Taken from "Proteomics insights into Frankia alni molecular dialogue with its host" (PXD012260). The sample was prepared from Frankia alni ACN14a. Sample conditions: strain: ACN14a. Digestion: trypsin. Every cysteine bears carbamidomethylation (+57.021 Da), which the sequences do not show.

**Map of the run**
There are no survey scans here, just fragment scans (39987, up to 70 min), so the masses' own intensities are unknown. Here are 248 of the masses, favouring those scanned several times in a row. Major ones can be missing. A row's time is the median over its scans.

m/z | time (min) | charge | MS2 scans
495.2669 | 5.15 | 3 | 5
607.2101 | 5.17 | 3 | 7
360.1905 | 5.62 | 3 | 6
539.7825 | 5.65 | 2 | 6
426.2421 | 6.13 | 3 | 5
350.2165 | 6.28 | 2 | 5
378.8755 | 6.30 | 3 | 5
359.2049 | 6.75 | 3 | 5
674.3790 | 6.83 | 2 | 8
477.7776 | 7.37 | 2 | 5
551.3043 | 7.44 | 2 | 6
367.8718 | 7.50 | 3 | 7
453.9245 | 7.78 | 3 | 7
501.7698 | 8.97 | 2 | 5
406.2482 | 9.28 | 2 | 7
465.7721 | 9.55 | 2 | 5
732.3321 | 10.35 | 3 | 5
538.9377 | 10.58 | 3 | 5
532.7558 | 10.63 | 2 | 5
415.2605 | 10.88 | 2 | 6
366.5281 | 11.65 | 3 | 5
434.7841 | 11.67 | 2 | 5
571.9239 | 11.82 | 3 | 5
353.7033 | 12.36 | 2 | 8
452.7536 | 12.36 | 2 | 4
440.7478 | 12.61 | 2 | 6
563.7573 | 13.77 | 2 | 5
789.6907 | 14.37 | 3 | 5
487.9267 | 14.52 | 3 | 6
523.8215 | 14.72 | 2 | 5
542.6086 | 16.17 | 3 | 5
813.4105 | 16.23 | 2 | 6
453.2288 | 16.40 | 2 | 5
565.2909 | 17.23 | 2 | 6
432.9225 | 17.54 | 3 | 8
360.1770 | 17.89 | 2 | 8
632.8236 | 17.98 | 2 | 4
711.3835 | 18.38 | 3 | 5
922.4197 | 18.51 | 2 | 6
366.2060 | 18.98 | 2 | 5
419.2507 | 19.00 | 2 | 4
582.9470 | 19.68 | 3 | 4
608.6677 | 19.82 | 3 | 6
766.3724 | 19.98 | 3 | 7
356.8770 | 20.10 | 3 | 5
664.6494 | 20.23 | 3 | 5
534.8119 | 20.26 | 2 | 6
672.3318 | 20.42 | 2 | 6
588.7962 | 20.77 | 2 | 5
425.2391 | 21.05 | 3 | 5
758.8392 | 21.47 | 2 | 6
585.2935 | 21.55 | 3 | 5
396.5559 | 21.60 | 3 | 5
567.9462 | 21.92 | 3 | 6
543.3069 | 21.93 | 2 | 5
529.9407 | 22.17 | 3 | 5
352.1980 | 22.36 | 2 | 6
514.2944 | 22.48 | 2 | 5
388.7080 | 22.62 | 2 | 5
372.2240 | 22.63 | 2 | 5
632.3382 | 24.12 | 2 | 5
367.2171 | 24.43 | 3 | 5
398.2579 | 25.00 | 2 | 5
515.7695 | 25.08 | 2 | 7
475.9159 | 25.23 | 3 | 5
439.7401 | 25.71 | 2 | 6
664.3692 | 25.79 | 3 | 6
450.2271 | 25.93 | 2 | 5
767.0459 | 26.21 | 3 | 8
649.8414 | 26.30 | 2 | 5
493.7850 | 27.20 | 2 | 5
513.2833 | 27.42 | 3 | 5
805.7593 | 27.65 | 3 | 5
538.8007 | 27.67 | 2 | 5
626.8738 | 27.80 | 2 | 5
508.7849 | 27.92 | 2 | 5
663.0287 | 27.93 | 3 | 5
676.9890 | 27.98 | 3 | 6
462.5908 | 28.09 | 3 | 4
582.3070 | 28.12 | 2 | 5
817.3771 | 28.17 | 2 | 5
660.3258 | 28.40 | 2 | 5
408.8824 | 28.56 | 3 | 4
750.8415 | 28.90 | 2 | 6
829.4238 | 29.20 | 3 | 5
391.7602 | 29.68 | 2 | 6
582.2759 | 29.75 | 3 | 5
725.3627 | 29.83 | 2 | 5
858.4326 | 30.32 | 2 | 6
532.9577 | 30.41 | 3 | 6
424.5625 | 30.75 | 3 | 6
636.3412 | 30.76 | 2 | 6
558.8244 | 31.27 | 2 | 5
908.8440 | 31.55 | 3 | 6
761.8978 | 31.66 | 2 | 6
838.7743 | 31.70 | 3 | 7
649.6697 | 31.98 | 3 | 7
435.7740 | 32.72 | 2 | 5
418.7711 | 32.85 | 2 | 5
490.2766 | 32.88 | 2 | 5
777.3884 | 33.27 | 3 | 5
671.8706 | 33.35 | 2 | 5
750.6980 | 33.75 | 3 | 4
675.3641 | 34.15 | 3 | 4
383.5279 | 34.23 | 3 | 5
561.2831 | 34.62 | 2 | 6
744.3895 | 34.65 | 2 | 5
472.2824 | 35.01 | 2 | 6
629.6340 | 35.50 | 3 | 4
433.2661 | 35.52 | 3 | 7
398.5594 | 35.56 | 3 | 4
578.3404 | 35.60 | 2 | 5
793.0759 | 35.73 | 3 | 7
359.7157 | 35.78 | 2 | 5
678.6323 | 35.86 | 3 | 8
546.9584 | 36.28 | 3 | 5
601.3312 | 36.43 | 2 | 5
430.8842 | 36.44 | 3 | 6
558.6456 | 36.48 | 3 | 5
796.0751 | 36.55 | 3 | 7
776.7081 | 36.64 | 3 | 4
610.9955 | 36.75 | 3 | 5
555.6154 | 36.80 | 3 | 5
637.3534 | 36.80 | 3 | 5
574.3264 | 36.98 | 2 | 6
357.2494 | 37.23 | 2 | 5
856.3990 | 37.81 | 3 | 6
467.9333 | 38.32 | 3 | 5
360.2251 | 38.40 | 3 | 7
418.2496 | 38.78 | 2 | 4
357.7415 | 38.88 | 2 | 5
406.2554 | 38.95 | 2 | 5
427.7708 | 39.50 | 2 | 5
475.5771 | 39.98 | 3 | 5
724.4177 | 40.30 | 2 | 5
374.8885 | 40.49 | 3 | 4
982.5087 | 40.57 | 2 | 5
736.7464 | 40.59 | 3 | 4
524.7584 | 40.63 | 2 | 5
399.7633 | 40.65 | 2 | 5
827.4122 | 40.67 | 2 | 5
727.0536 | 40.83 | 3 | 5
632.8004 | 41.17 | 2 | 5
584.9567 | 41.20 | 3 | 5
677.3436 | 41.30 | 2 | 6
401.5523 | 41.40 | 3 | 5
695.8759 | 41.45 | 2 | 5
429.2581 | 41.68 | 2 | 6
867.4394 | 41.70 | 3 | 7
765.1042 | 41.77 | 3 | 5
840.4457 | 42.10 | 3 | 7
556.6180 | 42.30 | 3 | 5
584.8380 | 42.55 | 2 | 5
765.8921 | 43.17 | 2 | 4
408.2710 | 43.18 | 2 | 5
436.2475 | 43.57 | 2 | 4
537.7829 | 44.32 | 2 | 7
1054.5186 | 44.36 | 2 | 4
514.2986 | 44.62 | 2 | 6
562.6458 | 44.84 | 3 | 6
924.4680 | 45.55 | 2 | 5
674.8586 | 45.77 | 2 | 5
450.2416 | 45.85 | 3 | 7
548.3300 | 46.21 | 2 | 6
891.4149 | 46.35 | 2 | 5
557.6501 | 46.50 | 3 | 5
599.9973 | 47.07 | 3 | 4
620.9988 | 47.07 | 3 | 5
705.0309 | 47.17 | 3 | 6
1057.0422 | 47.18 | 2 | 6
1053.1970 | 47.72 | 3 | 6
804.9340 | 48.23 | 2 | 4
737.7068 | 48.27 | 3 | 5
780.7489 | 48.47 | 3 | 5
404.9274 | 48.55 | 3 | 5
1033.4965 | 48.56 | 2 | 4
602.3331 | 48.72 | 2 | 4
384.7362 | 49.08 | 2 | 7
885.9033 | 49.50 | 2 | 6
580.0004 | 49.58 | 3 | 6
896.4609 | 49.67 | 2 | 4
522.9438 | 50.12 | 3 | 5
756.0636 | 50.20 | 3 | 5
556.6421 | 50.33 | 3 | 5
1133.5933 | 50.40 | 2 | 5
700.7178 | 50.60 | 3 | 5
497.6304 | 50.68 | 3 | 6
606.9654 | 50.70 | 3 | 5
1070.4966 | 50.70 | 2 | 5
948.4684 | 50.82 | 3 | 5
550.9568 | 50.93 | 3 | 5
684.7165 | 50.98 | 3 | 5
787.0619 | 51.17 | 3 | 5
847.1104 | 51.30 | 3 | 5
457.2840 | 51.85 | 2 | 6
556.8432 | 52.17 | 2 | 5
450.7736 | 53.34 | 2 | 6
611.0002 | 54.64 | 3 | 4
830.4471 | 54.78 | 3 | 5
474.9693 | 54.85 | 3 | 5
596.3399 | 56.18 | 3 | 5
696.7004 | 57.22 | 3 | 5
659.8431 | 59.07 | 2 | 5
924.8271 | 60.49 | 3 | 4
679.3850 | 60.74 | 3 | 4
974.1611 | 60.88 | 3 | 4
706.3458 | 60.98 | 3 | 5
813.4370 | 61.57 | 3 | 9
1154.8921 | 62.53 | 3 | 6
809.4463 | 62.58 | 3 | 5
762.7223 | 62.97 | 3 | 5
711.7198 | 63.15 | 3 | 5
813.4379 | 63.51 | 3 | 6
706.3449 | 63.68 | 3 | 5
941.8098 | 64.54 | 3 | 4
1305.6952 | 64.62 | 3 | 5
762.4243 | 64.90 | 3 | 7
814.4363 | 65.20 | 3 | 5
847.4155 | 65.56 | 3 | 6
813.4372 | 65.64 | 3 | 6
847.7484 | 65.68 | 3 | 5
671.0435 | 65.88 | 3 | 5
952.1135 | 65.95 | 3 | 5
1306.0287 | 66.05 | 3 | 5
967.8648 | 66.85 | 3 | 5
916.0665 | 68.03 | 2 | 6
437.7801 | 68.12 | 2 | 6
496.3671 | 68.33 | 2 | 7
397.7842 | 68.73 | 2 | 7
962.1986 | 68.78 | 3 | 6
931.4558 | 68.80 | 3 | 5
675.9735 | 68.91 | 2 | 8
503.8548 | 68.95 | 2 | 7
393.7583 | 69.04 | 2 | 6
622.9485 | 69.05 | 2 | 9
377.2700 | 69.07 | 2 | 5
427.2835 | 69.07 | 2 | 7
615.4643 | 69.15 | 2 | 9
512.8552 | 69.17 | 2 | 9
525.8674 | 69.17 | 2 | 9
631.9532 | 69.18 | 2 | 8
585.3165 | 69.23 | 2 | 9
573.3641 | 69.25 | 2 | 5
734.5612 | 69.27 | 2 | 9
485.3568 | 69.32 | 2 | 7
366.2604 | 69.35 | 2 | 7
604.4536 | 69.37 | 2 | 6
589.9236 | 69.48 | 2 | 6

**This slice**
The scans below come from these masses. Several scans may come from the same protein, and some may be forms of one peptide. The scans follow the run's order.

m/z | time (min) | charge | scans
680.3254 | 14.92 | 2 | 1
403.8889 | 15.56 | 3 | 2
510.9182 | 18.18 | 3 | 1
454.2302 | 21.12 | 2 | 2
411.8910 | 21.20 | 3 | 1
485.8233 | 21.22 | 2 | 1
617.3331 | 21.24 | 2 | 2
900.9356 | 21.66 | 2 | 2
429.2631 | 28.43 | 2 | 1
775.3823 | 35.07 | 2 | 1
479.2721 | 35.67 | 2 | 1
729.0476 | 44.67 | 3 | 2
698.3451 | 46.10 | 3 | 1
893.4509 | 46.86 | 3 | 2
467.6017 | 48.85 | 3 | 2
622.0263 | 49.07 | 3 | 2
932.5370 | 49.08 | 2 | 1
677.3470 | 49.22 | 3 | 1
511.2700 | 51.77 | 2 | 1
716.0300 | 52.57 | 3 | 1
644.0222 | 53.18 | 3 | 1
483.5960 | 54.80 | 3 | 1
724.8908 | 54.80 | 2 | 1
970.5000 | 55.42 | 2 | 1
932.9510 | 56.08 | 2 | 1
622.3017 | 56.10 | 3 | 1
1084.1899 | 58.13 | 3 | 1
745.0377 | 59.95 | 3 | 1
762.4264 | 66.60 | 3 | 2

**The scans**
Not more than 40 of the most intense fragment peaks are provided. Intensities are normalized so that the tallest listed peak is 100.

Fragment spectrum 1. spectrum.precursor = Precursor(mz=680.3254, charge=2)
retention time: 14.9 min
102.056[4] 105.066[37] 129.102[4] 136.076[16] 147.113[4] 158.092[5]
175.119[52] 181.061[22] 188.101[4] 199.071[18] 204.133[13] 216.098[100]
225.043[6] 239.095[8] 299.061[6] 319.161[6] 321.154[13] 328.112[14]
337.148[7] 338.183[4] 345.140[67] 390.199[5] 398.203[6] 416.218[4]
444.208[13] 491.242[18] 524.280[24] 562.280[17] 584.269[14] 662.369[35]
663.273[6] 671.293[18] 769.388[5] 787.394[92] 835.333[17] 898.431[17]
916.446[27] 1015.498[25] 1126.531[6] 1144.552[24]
Candidate sequences: {"SQEVEPQATADGK": "99%"}
Fragment matches:
102.056: imm E
129.102: y1-H2O
147.113: y1
188.101: a2
199.071: b2-NH3
204.133: y2
216.098: b2
319.161: y3
328.112: b3-NH3
345.140: b3
390.199: y4
398.203: internal PQAT
444.208: b4
491.242: y5
562.280: y6
584.269: internal PQATAD
769.388: y8-H2O
787.394: y8
898.431: y9-H2O
916.446: y9
1015.498: y10
1126.531: y11-H2O
1144.552: y11

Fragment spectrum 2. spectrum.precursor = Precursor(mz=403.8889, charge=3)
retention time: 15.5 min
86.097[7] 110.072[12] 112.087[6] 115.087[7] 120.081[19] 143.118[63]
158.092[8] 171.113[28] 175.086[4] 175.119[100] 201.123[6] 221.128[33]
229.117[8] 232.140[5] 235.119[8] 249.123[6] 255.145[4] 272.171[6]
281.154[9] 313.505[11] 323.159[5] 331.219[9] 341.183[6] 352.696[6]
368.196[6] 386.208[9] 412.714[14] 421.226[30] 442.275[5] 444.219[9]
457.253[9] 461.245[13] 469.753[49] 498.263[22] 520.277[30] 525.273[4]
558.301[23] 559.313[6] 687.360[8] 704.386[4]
Candidate sequences: {"AVTPHMIERR": "99%"}
Fragment matches:
86.097: imm L/I
110.072: imm H
112.087: imm R-NH3
143.118: a2
158.092: y1-NH3
171.113: b2
175.119: y1
201.123: internal VT
235.119: internal PH
313.505: y7 3+
331.219: y2
352.696: y5 2+
412.714: y6-NH3 2+
421.226: y6 2+
461.245: y7-NH3 2+
469.753: y7 2+
520.277: y8 2+
687.360: y5-NH3
704.386: y5

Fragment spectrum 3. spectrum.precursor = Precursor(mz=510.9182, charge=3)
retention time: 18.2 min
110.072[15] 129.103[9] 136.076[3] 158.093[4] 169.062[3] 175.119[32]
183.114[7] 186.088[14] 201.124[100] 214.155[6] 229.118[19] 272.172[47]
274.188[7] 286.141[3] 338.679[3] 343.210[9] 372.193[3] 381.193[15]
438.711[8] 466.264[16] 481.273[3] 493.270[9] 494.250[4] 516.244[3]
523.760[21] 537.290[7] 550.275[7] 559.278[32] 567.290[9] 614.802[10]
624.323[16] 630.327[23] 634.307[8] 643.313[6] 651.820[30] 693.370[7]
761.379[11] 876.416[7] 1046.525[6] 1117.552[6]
Candidate sequences: {"DLGQAGLDHSGHAPR": "99%"}
Fragment matches:
110.072: imm H
158.093: y1-NH3
175.119: y1
186.088: internal GQ
201.124: a2
229.118: b2
272.172: y2
286.141: b3
343.210: y3
372.193: y7-H2O 2+
381.193: y7 2+
438.711: y8 2+
523.760: y10 2+
537.290: y5
550.275: y11-H2O 2+
559.278: y11 2+
614.802: y12-NH3 2+
624.323: y6
643.313: y13-NH3 2+
651.820: y13 2+
761.379: y7
876.416: y8
1046.525: y10
1117.552: y11

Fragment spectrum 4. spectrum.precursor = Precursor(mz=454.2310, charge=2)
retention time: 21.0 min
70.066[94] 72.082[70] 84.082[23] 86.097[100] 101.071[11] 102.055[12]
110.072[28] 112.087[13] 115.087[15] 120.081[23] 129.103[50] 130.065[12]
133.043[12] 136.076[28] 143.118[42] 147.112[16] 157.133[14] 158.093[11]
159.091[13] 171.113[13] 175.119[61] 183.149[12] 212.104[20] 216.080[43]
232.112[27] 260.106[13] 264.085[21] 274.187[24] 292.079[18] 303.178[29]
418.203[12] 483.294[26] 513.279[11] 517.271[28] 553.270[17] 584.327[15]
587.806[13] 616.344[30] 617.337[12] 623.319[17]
Candidate sequences: {"GIGPTYGDK": "90%"}
Fragment matches:
70.066: imm P
84.082: imm K-NH3
86.097: imm L/I
129.103: y1-H2O
136.076: imm Y
143.118: a2
147.112: y1
171.113: b2
Apparently also in the isolation window: CMVVDGAR (2+, m/z 454.21): y1 175.119, b2 292.079, y3 303.178, y4 418.203, y5 517.271, y6 616.344

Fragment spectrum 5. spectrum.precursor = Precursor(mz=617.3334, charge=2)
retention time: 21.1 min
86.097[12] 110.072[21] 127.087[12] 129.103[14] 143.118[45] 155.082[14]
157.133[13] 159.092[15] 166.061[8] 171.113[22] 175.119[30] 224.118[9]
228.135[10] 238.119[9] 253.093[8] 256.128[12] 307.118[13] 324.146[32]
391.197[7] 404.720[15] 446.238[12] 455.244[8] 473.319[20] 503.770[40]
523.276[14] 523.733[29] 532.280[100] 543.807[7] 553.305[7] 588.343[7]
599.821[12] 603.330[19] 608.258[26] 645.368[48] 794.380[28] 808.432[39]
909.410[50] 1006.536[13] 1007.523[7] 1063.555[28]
Candidate sequences: {"GIGPTYGDKVAR": "99%"}
Fragment matches:
86.097: imm L/I
127.087: internal GP-CO
143.118: a2
155.082: internal GP
171.113: b2
175.119: y1
228.135: b3
238.119: internal GPT-H2O
256.128: internal GPT
404.720: y7 2+
446.238: y8-H2O 2+
455.244: y8 2+
473.319: y4
503.770: y9 2+
523.276: y10-H2O 2+
532.280: y10 2+
588.343: y5
645.368: y6
808.432: y7
1006.536: y9
1063.555: y10

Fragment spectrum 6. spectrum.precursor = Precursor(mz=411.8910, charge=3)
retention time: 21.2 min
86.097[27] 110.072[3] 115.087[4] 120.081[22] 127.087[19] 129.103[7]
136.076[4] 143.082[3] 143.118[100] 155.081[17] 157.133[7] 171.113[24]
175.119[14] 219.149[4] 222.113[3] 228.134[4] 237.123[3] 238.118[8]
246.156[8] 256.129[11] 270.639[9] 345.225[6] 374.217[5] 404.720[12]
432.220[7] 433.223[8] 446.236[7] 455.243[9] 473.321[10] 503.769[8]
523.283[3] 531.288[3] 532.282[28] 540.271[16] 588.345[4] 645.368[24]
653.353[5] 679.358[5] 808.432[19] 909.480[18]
The same neutral mass as scan 5, in a different charge state and at about the same time. Recurring here: scan 5's y4, y5, y6, y7, y7 2+, y8 2+, y9 2+ and y10 2+.
Candidate sequences: {"GIGPTYGDKVAR": "99%"}
Fragment matches:
86.097: imm L/I
127.087: internal GP-CO
136.076: imm Y
143.118: a2
155.081: internal GP
171.113: b2
175.119: y1
228.134: b3
238.118: internal GPT-H2O
246.156: y2
256.129: internal GPT
345.225: y3
404.720: y7 2+
446.236: y8-H2O 2+
455.243: y8 2+
473.321: y4
503.769: y9 2+
532.282: y10 2+
588.345: y5
645.368: y6
808.432: y7
909.480: y8

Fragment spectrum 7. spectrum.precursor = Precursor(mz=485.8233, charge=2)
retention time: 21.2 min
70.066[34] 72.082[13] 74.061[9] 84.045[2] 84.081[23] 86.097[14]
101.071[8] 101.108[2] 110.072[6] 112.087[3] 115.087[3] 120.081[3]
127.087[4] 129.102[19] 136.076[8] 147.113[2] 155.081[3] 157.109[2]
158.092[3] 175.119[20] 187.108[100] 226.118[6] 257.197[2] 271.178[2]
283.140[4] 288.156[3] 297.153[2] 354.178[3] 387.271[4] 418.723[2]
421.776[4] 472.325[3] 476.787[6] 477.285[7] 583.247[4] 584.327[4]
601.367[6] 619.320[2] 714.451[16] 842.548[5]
Candidate sequences: {"KKLELALR": "99%"}
Fragment matches:
84.045: imm E-H2O
84.081: imm K-NH3
86.097: imm L/I
101.108: a1
112.087: imm R-NH3
157.109: y1-H2O
158.092: y1-NH3
175.119: y1
257.197: b2
271.178: y2-NH3
421.776: y7 2+
472.325: y4
601.367: y5
714.451: y6
842.548: y7
Apparently also in the isolation window: GPQADNVTPA (2+, m/z 485.24): b2 155.081, y2 187.108, b3 283.140, y3 288.156, b4 354.178, b6 583.247

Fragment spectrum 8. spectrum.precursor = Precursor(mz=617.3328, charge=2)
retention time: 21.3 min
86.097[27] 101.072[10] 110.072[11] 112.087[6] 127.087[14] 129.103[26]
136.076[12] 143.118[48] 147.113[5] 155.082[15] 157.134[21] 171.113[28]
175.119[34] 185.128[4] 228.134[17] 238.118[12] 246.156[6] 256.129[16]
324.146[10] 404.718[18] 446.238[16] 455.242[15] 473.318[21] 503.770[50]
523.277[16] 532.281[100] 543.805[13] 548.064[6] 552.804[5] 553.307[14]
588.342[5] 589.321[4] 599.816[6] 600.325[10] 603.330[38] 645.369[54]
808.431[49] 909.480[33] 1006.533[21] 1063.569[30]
Same neutral mass as scan 6, at another charge and at about the same time. The peaks in common include that scan's y5, y6, y7, y7 2+, y8, y8 2+, y9 2+ and y10 2+.
Candidate sequences: {"GIGPTYGDKVAR": "99%"}
Fragment matches:
86.097: imm L/I
112.087: imm R-NH3
127.087: internal GP-CO
136.076: imm Y
143.118: a2
155.082: internal GP
171.113: b2
175.119: y1
228.134: b3
238.118: internal GPT-H2O
246.156: y2
256.129: internal GPT
404.718: y7 2+
446.238: y8-H2O 2+
455.242: y8 2+
473.318: y4
503.770: y9 2+
523.277: y10-H2O 2+
532.281: y10 2+
588.342: y5
645.369: y6
808.431: y7
909.480: y8
1006.533: y9

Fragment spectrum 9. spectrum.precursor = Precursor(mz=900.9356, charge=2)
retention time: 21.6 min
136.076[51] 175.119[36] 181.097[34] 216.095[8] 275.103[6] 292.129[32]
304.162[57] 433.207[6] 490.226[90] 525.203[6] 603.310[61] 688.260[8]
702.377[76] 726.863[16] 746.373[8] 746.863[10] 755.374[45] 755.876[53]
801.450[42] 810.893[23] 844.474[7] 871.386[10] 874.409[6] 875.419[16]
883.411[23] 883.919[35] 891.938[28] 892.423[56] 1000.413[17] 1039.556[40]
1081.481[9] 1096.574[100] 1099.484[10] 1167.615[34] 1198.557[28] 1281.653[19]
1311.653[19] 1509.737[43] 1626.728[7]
Candidate sequences: {"YQGGNNAGHTVVIGEER": "99%"}
Fragment matches:
136.076: imm Y
175.119: y1
275.103: b2-NH3
292.129: b2
304.162: y2
433.207: y3
490.226: y4
603.310: y5
688.260: b7-NH3
702.377: y6
726.863: y14 2+
746.373: y15-H2O 2+
746.863: y15-NH3 2+
755.374: y15 2+
755.876: y15 2+ isotope
801.450: y7
810.893: y16-NH3 2+
891.938: parent-H2O 2+
892.423: parent-NH3 2+
1000.413: b10
1039.556: y9
1081.481: b11-H2O
1096.574: y10
1099.484: b11
1167.615: y11
1198.557: b12
1281.653: y12
1311.653: b13
1509.737: y15

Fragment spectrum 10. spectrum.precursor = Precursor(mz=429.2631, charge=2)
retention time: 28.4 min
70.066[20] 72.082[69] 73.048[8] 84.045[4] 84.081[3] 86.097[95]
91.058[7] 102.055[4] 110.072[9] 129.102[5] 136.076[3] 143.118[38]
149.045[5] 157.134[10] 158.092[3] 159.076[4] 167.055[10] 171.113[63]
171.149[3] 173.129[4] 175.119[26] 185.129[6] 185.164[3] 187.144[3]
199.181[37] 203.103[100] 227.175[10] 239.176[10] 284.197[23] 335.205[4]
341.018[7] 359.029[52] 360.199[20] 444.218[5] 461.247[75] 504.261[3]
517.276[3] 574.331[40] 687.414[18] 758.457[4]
Candidate sequences: {"VALITGGAR": "99%"}
Fragment matches:
72.082: imm V
86.097: imm L/I
143.118: a2
157.134: internal AL-CO
158.092: y1-NH3
159.076: internal TG
171.113: b2
175.119: y1
185.129: internal AL
199.181: internal LI-CO
227.175: internal LI
284.197: b3
335.205: y7-H2O 2+
360.199: y4
444.218: y5-NH3
461.247: y5
574.331: y6
687.414: y7
758.457: y8

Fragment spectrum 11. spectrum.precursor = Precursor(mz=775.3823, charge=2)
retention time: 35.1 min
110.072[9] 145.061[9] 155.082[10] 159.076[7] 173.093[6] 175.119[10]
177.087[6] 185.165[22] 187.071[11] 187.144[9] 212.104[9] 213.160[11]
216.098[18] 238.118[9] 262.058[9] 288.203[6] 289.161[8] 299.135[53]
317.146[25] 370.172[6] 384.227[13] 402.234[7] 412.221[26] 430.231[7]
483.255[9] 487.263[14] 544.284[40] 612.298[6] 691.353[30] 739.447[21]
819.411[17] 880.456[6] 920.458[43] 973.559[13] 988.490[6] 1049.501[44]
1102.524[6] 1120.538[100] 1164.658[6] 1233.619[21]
Candidate sequences: {"SGATIAETQFGPTGGR": "99%"}
Fragment matches:
145.061: b2
155.082: internal GP
159.076: internal TG
173.093: internal AT
175.119: y1
216.098: b3
289.161: y3
299.135: b4-H2O
317.146: b4
402.234: a5
412.221: b5-H2O
430.231: b5
483.255: b6-H2O
487.263: y5
544.284: y6
612.298: b7-H2O
691.353: y7
819.411: y8
920.458: y9
1049.501: y10
1102.524: y11-H2O
1120.538: y11
1233.619: y12

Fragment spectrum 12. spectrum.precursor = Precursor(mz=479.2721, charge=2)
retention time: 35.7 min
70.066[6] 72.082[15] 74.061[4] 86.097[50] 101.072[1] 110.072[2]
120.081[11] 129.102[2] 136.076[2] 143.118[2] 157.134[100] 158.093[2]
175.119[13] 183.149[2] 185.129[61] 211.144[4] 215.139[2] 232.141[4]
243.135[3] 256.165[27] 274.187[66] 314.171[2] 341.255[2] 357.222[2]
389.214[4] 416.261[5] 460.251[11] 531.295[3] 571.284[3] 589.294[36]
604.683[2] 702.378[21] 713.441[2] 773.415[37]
Candidate sequences: {"ALAIEADVR": "99%"}
Fragment matches:
72.082: imm V
86.097: imm L/I
157.134: a2
158.093: y1-NH3
175.119: y1
185.129: b2
215.139: internal IE-CO
243.135: internal IE
256.165: b3
274.187: y2
314.171: internal AIE
389.214: y3
460.251: y4
571.284: y5-H2O
589.294: y5
702.378: y6
773.415: y7

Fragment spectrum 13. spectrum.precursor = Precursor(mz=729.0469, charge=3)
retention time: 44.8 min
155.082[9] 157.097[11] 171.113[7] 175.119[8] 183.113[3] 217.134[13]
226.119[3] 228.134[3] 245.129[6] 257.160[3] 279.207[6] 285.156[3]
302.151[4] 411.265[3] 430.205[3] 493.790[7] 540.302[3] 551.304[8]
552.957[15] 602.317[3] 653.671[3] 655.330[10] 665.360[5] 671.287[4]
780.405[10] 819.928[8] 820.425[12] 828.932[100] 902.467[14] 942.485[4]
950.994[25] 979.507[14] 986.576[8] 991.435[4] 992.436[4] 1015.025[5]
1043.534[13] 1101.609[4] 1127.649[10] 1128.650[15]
Candidate sequences: {"VGAGPFPTELDDKVGEELRR": "99%"}
Fragment matches:
155.082: internal GP
157.097: b2
175.119: y1
217.134: internal PF-CO
226.119: internal AGP
228.134: b3
245.129: internal PF
257.160: a4
285.156: b4
302.151: internal GPF
493.790: y8 2+
551.304: y9 2+
655.330: b13-H2O 2+
665.360: y11 2+
671.287: internal PTELDD
780.405: y13 2+
819.928: y14-H2O 2+
820.425: y14-NH3 2+
828.932: y14 2+
902.467: y15 2+
942.485: y16-NH3 2+
950.994: y16 2+
979.507: y17 2+
986.576: y8
1015.025: y18 2+
1043.534: y19 2+
1101.609: y9

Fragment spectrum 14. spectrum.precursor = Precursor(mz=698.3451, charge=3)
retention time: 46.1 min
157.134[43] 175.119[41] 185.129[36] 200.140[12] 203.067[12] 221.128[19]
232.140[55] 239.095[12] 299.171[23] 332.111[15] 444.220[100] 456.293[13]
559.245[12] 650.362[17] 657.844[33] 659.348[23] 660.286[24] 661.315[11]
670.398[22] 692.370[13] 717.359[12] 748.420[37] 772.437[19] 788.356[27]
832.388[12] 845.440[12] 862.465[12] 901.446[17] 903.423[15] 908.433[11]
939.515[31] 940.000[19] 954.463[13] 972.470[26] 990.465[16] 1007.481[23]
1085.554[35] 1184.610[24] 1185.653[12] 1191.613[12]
Candidate sequences: no reliable match

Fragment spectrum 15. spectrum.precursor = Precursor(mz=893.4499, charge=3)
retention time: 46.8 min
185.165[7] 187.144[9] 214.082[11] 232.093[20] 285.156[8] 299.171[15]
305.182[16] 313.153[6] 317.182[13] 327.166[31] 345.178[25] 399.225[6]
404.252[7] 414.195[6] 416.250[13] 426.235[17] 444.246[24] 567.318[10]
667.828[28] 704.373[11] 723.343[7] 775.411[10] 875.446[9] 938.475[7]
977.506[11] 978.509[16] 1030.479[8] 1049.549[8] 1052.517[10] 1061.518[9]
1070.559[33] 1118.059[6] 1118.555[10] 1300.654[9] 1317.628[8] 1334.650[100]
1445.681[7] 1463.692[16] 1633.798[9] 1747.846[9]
Candidate sequences: {"SGSIVITSSVNGLEPGQNYAHYVSAK": "99%"}
Fragment matches:
214.082: b3-H2O
232.093: b3
285.156: internal NGL
305.182: y3
317.182: a4
327.166: b4-H2O
345.178: b4
404.252: y4
414.195: internal NGLE
416.250: a5
426.235: b5-H2O
444.246: b5
567.318: y5
667.828: y12 2+
704.373: y6
723.343: y13-H2O 2+
775.411: y7
938.475: y8
1052.517: y9
1061.518: y20 2+
1118.059: y21 2+
1118.555: y21 2+ isotope
1317.628: y12-NH3
1334.650: y12
1445.681: y13-H2O
1463.692: y13
1633.798: y15
1747.846: y16

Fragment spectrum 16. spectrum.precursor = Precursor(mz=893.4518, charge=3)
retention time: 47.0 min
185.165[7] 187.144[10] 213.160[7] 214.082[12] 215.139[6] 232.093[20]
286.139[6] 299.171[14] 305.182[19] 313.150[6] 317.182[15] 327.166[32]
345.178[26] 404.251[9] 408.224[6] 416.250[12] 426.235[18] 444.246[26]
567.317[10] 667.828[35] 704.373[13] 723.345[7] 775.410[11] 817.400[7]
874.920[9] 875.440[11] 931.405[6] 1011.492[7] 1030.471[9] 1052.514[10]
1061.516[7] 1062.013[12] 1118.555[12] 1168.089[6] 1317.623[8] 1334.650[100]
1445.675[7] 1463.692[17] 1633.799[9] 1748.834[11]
Same precursor as scan 15 and at about the same time. Recurring here: that scan's y6, y7, y9, y12, y12 2+, y13, y15 and y20 2+.
Candidate sequences: {"SGSIVITSSVNGLEPGQNYAHYVSAK": "99%"}
Fragment matches:
185.165: internal IV-CO
187.144: internal IT-CO
213.160: internal IV
214.082: b3-H2O
215.139: internal IT
232.093: b3
305.182: y3
317.182: a4
327.166: b4-H2O
345.178: b4
404.251: y4
416.250: a5
426.235: b5-H2O
444.246: b5
567.317: y5
667.828: y12 2+
704.373: y6
723.345: y13-H2O 2+
775.410: y7
817.400: y15 2+
1052.514: y9
1061.516: y20 2+
1062.013: y20 2+ isotope
1317.623: y12-NH3
1334.650: y12
1445.675: y13-H2O
1463.692: y13
1633.799: y15

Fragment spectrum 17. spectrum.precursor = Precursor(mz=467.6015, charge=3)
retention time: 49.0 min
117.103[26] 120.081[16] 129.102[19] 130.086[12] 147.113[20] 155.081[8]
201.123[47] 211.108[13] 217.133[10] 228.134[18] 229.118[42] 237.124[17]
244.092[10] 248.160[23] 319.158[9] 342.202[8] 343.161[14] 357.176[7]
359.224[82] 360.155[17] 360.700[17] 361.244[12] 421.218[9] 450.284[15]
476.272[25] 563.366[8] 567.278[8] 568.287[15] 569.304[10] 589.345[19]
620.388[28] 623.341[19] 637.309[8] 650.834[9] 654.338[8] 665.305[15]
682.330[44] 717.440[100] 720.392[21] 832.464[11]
Candidate sequences: {"VQDLLDPGIFRK": "99%"}
Fragment matches:
120.081: imm F
129.102: y1-H2O
130.086: y1-NH3
147.113: y1
155.081: internal PG
201.123: internal DL-CO
211.108: b2-NH3
217.133: y3-NH3 2+
228.134: b2
229.118: internal DL
244.092: internal QD
342.202: internal DLL
343.161: b3
357.176: internal QDL
359.224: y6 2+
450.284: y3
563.366: y4
620.388: y5
717.440: y6
832.464: y7
Apparently also in the isolation window: TYRFNPFDLTK (3+, m/z 467.91): y2 248.160, y3 361.244, b3 421.218, y4 476.272, b4 568.287, y5 623.341, b5 682.330, y6 720.392

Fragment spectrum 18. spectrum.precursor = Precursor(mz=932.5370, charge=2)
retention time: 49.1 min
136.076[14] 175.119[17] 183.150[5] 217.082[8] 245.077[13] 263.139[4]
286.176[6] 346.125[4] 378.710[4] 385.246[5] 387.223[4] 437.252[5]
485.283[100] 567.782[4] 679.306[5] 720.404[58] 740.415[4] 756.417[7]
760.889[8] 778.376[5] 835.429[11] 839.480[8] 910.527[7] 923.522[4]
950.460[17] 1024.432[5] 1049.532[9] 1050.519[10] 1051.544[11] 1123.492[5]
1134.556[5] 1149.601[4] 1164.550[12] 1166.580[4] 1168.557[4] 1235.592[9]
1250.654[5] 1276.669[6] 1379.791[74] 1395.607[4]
Candidate sequences: {"TLAVLVTVVPDRDPAAAR": "90%"}
Fragment matches:
175.119: y1
286.176: b3
385.246: b4
485.283: y5
740.415: y14 2+
756.417: y7
1149.601: y11-NH3
1250.654: y12-NH3
1379.791: b13

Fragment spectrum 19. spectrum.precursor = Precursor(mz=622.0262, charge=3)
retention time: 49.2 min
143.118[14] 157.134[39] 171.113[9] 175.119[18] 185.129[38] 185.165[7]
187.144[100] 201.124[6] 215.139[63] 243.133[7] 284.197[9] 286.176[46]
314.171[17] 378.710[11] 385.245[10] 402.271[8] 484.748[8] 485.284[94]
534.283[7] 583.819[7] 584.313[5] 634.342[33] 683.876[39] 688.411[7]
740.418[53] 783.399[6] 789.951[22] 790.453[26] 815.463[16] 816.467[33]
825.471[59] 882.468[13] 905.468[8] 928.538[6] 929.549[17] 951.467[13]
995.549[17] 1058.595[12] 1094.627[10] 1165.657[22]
Same neutral mass as scan 18, in a different charge state and at about the same time. Shared peaks include that scan's b3, b4, y1, y5 and y14 2+.
Candidate sequences: {"TLAVLVTVVPDRDPAAAR": "99%"}
Fragment matches:
143.118: internal AV-CO
157.134: internal LA-CO
171.113: internal AV
175.119: y1
185.129: internal LA
187.144: a2
201.124: internal VT
215.139: b2
284.197: internal LAV
286.176: b3
378.710: y7 2+
385.245: b4
484.748: y9 2+
485.284: y5
534.283: y10 2+
583.819: y11 2+
634.342: y12 2+
683.876: y13 2+
740.418: y14 2+
789.951: y15 2+
790.453: y15 2+ isotope
816.467: y16-H2O 2+
825.471: y16 2+
951.467: y9-NH3

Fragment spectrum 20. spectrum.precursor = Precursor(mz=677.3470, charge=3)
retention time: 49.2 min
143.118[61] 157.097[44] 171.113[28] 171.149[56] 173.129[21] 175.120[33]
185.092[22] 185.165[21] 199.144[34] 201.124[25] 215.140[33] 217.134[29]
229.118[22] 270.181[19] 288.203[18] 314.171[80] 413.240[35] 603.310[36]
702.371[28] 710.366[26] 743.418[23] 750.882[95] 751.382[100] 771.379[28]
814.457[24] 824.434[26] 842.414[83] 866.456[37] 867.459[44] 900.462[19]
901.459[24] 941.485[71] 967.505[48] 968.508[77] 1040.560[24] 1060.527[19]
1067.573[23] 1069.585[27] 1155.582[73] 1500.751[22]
Candidate sequences: {"VGAGPFPTELDDKVGEELR at M+1": "90%"}
Fragment matches:
157.097: b2
175.120: y1
288.203: y2
603.310: y5
750.882: y13 2+
751.382: y13 2+ isotope
901.459: y16 2+
1060.527: y9
1500.751: y13

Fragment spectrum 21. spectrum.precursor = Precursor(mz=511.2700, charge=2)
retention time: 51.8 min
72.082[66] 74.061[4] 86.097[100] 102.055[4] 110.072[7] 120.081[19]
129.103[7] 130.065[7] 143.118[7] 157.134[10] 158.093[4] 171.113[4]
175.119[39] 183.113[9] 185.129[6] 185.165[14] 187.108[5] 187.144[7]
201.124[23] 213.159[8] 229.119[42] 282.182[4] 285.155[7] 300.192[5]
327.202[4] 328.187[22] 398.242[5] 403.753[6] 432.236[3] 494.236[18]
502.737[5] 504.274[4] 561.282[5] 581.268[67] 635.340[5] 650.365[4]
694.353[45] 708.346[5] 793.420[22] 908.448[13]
Candidate sequences: {"LDVLSGFDR": "99%"}
Fragment matches:
72.082: imm V
86.097: imm L/I
120.081: imm F
158.093: y1-NH3
175.119: y1
185.165: internal VL-CO
201.124: a2
213.159: internal VL
229.119: b2
300.192: a3
328.187: b3
494.236: y4
581.268: y5
694.353: y6
793.420: y7
908.448: y8

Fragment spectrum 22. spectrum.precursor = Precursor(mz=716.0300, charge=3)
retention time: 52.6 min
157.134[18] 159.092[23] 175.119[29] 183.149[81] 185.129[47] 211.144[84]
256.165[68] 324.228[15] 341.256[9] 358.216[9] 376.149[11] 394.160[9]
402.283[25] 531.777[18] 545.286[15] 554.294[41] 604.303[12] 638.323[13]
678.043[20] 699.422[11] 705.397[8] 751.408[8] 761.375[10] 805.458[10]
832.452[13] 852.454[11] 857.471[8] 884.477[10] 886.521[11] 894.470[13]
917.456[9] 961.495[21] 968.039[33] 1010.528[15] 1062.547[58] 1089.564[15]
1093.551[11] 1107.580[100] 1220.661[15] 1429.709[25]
Candidate sequences: {"PIYTELPGWQEDLSDVRK": "90%"}
Fragment matches:
159.092: imm W
183.149: a2
211.144: b2
376.149: internal YTE-H2O
394.160: internal YTE
402.283: y3
545.286: y9 2+
604.303: b5
638.323: y10 2+
699.422: y6-H2O
832.452: y7
961.495: y8
1089.564: y9
1429.709: y12

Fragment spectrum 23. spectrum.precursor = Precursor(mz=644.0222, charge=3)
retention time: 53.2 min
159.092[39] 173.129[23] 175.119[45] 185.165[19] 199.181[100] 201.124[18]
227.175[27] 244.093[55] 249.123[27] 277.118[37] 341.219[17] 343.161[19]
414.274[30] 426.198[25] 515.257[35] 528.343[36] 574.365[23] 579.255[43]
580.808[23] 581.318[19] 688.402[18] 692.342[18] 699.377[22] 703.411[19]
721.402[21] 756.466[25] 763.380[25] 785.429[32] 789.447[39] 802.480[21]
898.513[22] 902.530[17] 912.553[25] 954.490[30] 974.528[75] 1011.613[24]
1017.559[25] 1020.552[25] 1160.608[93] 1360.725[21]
Candidate sequences: {"LIDQVTVWGDVETIGKR at M+1": "99%"}
Fragment matches:
159.092: imm W
173.129: internal VT-CO
175.119: y1
199.181: a2
201.124: internal VT
227.175: b2
244.093: internal DQ
343.161: internal DQV
574.365: y5
580.808: y10 2+
703.411: y6
785.429: y14-H2O 2+
802.480: y7
974.528: y9
1160.608: y10
1360.725: y12

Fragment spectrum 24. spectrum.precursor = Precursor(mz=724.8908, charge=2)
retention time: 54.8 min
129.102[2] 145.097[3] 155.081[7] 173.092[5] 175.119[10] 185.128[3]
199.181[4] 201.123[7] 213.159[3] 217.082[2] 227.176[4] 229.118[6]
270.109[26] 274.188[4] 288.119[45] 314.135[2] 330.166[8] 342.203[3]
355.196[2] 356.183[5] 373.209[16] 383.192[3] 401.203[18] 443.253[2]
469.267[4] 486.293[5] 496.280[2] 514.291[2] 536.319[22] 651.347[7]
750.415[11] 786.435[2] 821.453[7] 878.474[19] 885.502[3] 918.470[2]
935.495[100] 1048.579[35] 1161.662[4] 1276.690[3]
Candidate sequences: {"ATDLLGGAVDYVVR": "99%"}
Fragment matches:
145.097: a2
155.081: b2-H2O
173.092: b2
175.119: y1
199.181: internal LL-CO
201.123: internal DL-CO
217.082: internal TD
227.176: internal LL
229.118: internal DL
270.109: b3-H2O
274.188: y2
288.119: b3
330.166: internal TDL
342.203: internal DLL
373.209: a4
383.192: b4-H2O
401.203: b4
443.253: internal TDLL
486.293: a5
496.280: b5-H2O
514.291: b5
536.319: y4
651.347: y5
750.415: y6
821.453: y7
878.474: y8
918.470: y9-NH3
935.495: y9
1048.579: y10
1161.662: y11
1276.690: y12

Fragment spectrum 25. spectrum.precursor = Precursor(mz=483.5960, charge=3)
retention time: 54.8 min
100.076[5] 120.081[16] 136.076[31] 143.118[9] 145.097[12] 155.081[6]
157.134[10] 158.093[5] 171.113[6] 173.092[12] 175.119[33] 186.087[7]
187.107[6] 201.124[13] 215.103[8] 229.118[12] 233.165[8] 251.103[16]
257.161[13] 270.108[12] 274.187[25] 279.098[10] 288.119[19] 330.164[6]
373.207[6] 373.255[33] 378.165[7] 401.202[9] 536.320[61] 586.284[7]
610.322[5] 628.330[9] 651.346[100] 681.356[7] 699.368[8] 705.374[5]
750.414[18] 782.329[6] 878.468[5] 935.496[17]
The same neutral mass as scan 24, in a different charge state and at about the same time. Shared peaks include scan 24's b4, y1, y2, y4, y5, y6, y8 and y9.
Candidate sequences: {"ATDLLGGAVDYVVR": "99%"}
Fragment matches:
136.076: imm Y
143.118: internal LG-CO
145.097: a2
155.081: b2-H2O
158.093: y1-NH3
171.113: internal LG
173.092: b2
175.119: y1
186.087: internal GGA
187.107: internal VD-CO
201.124: internal DL-CO
215.103: internal VD
229.118: internal DL
251.103: internal DY-CO
257.161: y2-NH3
270.108: b3-H2O
274.187: y2
279.098: internal DY
288.119: b3
330.164: internal TDL
373.207: a4
373.255: y3
378.165: internal VDY
401.202: b4
536.320: y4
610.322: b7-H2O
628.330: b7
651.346: y5
681.356: b8-H2O
699.368: b8
750.414: y6
878.468: y8
935.496: y9

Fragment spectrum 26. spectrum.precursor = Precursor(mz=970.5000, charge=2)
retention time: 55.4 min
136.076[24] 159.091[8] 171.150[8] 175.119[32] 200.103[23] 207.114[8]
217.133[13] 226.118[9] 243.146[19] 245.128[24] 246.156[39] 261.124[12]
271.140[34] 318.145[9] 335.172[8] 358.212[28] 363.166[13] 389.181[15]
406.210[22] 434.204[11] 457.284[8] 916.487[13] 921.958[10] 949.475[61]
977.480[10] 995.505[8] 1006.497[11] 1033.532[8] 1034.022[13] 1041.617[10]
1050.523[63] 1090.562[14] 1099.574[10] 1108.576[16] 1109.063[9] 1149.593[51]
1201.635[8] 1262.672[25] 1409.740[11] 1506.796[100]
Candidate sequences: {"AAGAYPFLVTPQYVTDAR": "99%"}
Fragment matches:
136.076: imm Y
175.119: y1
200.103: b3
217.133: internal PF-CO
226.118: internal PQ
243.146: a4
245.128: internal PF
246.156: y2
261.124: internal YP
271.140: b4
358.212: internal PFL
363.166: internal AGAY
389.181: internal PQY
406.210: a5
434.204: b5
457.284: internal PFLV
949.475: y8
1050.523: y9
1149.593: y10
1262.672: y11
1409.740: y12
1506.796: y13

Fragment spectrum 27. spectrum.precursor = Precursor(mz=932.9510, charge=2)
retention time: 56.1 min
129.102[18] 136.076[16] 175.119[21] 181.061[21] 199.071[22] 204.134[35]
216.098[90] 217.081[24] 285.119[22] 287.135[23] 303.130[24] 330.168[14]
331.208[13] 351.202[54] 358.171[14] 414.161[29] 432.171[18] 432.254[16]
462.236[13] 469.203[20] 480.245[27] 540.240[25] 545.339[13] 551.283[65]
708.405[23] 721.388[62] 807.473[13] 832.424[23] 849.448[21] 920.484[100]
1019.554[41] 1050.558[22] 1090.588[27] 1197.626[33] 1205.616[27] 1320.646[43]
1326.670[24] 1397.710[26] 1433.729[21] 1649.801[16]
Candidate sequences: {"SQSELDDAVAQGIAEFGK": "99%"}
Fragment matches:
129.102: y1-H2O
199.071: b2-NH3
204.134: y2
216.098: b2
217.081: internal SE
285.119: b3-H2O
303.130: b3
330.168: internal SEL
351.202: y3
414.161: b4-H2O
432.171: b4
462.236: y4-H2O
480.245: y4
551.283: y5
721.388: y7
832.424: y8-NH3
849.448: y8
920.484: y9
1019.554: y10
1090.588: y11
1205.616: y12
1320.646: y13
1433.729: y14
1649.801: y16

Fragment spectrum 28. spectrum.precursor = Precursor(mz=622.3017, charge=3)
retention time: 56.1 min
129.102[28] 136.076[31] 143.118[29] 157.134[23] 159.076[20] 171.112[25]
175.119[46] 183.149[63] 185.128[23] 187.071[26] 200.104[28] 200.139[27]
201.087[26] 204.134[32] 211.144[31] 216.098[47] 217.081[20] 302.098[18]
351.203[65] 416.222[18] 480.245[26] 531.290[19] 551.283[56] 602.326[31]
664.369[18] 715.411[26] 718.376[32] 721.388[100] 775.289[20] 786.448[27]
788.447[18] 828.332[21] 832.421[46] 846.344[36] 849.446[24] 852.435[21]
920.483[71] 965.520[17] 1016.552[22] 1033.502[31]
The same neutral mass as scan 27, at another charge and at about the same time. Shared peaks include that scan's b2, y2, y3, y4, y5, y7, y8 and y9.
Candidate sequences: {"SQSELDDAVAQGIAEFGK": "99%"}
Fragment matches:
129.102: y1-H2O
143.118: internal AV-CO
157.134: internal IA-CO
159.076: internal DA-CO
171.112: internal AV
185.128: internal IA
187.071: internal DA
200.104: internal AQ
201.087: internal AE
204.134: y2
216.098: b2
217.081: internal SE
302.098: internal DDA
351.203: y3
416.222: y8-H2O 2+
480.245: y4
551.283: y5
664.369: y6
721.388: y7
828.332: b8-H2O
832.421: y8-NH3
846.344: b8
849.446: y8
920.483: y9
Apparently also in the isolation window: RGPGLEQNLLALAVDAAR (3+, m/z 622.02): y1 175.119, y5 531.290, y6 602.326, y7 715.411, y8 786.448, b8 852.435, b9 965.520

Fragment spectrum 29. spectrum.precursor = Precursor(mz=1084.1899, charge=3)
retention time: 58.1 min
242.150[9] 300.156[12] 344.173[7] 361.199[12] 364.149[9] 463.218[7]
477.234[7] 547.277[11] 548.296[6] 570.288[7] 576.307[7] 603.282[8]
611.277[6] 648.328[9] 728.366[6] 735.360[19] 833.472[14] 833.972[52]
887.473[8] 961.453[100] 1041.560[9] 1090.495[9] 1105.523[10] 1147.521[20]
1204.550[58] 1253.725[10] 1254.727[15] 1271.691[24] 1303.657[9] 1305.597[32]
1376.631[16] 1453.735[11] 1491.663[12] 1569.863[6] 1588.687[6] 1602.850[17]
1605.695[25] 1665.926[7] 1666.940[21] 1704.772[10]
Candidate sequences: {"VAEYLSAGADQVVLQVNDATGGEPESTWWR at M+2": "98%"}
Fragment matches:
242.150: internal LQ
300.156: b3
344.173: y2-NH3
361.199: y2
364.149: internal AEY
463.218: b4
477.234: internal AEYL
547.277: y3
576.307: b5
648.328: y4
735.360: y5
961.453: y7
1090.495: y8
1105.523: b11
1147.521: y9
1204.550: y10
1303.657: b13
1305.597: y11
1376.631: y12
1491.663: y13
1588.687: y14-NH3
1605.695: y14
1704.772: y15

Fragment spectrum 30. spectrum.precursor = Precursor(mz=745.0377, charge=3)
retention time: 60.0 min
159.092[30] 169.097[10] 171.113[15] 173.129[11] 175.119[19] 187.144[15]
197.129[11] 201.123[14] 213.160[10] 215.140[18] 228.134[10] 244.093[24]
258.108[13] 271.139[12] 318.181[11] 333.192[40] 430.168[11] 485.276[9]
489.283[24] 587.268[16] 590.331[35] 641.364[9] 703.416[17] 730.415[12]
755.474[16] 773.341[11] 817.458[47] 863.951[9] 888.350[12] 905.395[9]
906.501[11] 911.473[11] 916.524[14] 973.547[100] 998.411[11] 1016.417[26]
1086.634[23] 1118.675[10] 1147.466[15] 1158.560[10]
Candidate sequences: {"LTEDQWDQMIGVNLTGVWK": "99%"}
Fragment matches:
159.092: imm W
171.113: internal IG
187.144: a2
197.129: b2-H2O
215.140: b2
228.134: internal NL
244.093: internal DQ
271.139: internal GVN
333.192: y2
489.283: y4
587.268: b5
590.331: y5
703.416: y6
773.341: b6
817.458: y7
916.524: y8
973.547: y9
998.411: b8-H2O
1086.634: y10
1147.466: b9

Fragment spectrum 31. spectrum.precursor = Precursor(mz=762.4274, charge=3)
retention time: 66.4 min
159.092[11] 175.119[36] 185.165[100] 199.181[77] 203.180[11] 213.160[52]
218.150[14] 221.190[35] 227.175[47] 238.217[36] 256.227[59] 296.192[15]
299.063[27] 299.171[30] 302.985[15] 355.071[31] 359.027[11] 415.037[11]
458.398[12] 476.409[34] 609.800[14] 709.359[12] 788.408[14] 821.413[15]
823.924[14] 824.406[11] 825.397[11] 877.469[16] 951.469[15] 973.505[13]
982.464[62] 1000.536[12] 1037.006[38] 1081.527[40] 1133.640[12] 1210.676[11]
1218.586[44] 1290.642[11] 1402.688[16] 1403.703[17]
Candidate sequences: not identified

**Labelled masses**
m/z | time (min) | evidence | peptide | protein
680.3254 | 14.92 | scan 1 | SQEVEPQATADGK | Uncharacterized protein (Q0RSF7)
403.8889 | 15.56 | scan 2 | AVTPHMIERR | Short chain dehydrogenase (Q0RMZ0)
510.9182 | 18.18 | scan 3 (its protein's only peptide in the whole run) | DLGQAGLDHSGHAPR | DUF1232 domain-containing protein (Q0RNC6) (rests on one peptide)
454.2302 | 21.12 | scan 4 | GIGPTYGDK | purA
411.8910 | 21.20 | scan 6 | GIGPTYGDKVAR | purA
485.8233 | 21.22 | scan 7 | KKLELALR | purA
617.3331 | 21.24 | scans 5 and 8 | GIGPTYGDKVAR | purA
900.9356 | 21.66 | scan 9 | YQGGNNAGHTVVIGEER | purA
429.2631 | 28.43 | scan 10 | VALITGGAR | Short chain dehydrogenase (Q0RMZ0)
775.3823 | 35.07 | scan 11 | SGATIAETQFGPTGGR | Uncharacterized protein (Q0RSF7)
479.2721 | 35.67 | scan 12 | ALAIEADVR | Short chain dehydrogenase (Q0RMZ0)
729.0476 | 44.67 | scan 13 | VGAGPFPTELDDKVGEELRR | purA
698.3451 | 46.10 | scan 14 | unlabelled | -
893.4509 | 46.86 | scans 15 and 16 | SGSIVITSSVNGLEPGQNYAHYVSAK | Short chain dehydrogenase (Q0RMZ0)
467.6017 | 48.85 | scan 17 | VQDLLDPGIFRK | purA
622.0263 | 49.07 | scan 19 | TLAVLVTVVPDRDPAAAR | Luciferase-like domain-containing protein (Q0RLQ5)
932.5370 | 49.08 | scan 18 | TLAVLVTVVPDRDPAAAR | Luciferase-like domain-containing protein (Q0RLQ5)
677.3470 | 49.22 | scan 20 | VGAGPFPTELDDKVGEELR at M+1 | purA
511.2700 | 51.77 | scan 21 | LDVLSGFDR | purA
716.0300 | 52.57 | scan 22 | PIYTELPGWQEDLSDVRK | purA
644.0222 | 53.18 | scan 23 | LIDQVTVWGDVETIGKR at M+1 | Luciferase-like domain-containing protein (Q0RLQ5)
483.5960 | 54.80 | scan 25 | ATDLLGGAVDYVVR | purA
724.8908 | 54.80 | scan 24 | ATDLLGGAVDYVVR | purA
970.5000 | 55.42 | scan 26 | AAGAYPFLVTPQYVTDAR | Luciferase-like domain-containing protein (Q0RLQ5)
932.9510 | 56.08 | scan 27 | SQSELDDAVAQGIAEFGK | Short chain dehydrogenase (Q0RMZ0)
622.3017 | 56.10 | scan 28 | SQSELDDAVAQGIAEFGK | Short chain dehydrogenase (Q0RMZ0)
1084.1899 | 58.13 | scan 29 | VAEYLSAGADQVVLQVNDATGGEPESTWWR at M+2 | Luciferase-like domain-containing protein (Q0RLQ5)
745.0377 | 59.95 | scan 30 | LTEDQWDQMIGVNLTGVWK | Short chain dehydrogenase (Q0RMZ0)
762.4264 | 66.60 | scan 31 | unlabelled | -

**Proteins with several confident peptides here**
- Scans 1 and 11: 2 peptides of Uncharacterized protein (FRAAL0837, Q0RSF7). These scans cover residues 89-104 and 233-245 of its 348 residues.
- Scans 2, 10, 12, 15, 16, 27, 28 and 30: 6 peptides of Short chain dehydrogenase (FRAAL2457, Q0RMZ0). These scans cover residues 16-24, 77-103, 122-140 and 144-179 of its 292 residues.
- Scans 4, 5, 6, 7, 8, 9, 13, 17, 20, 21, 22, 24 and 25: 10 peptides of Adenylosuccinate synthetase (purA, Q0RBA3). These scans cover residues 19-49, 131-142, 147-165, 272-291, 331-339 and 368-385 of its 427 residues.
- Scans 18, 19, 23, 26 and 29: 4 peptides of Luciferase-like domain-containing protein (FRAAL2905, Q0RLQ5). These scans cover residues 145-162, 170-187 and 224-270 of its 278 residues.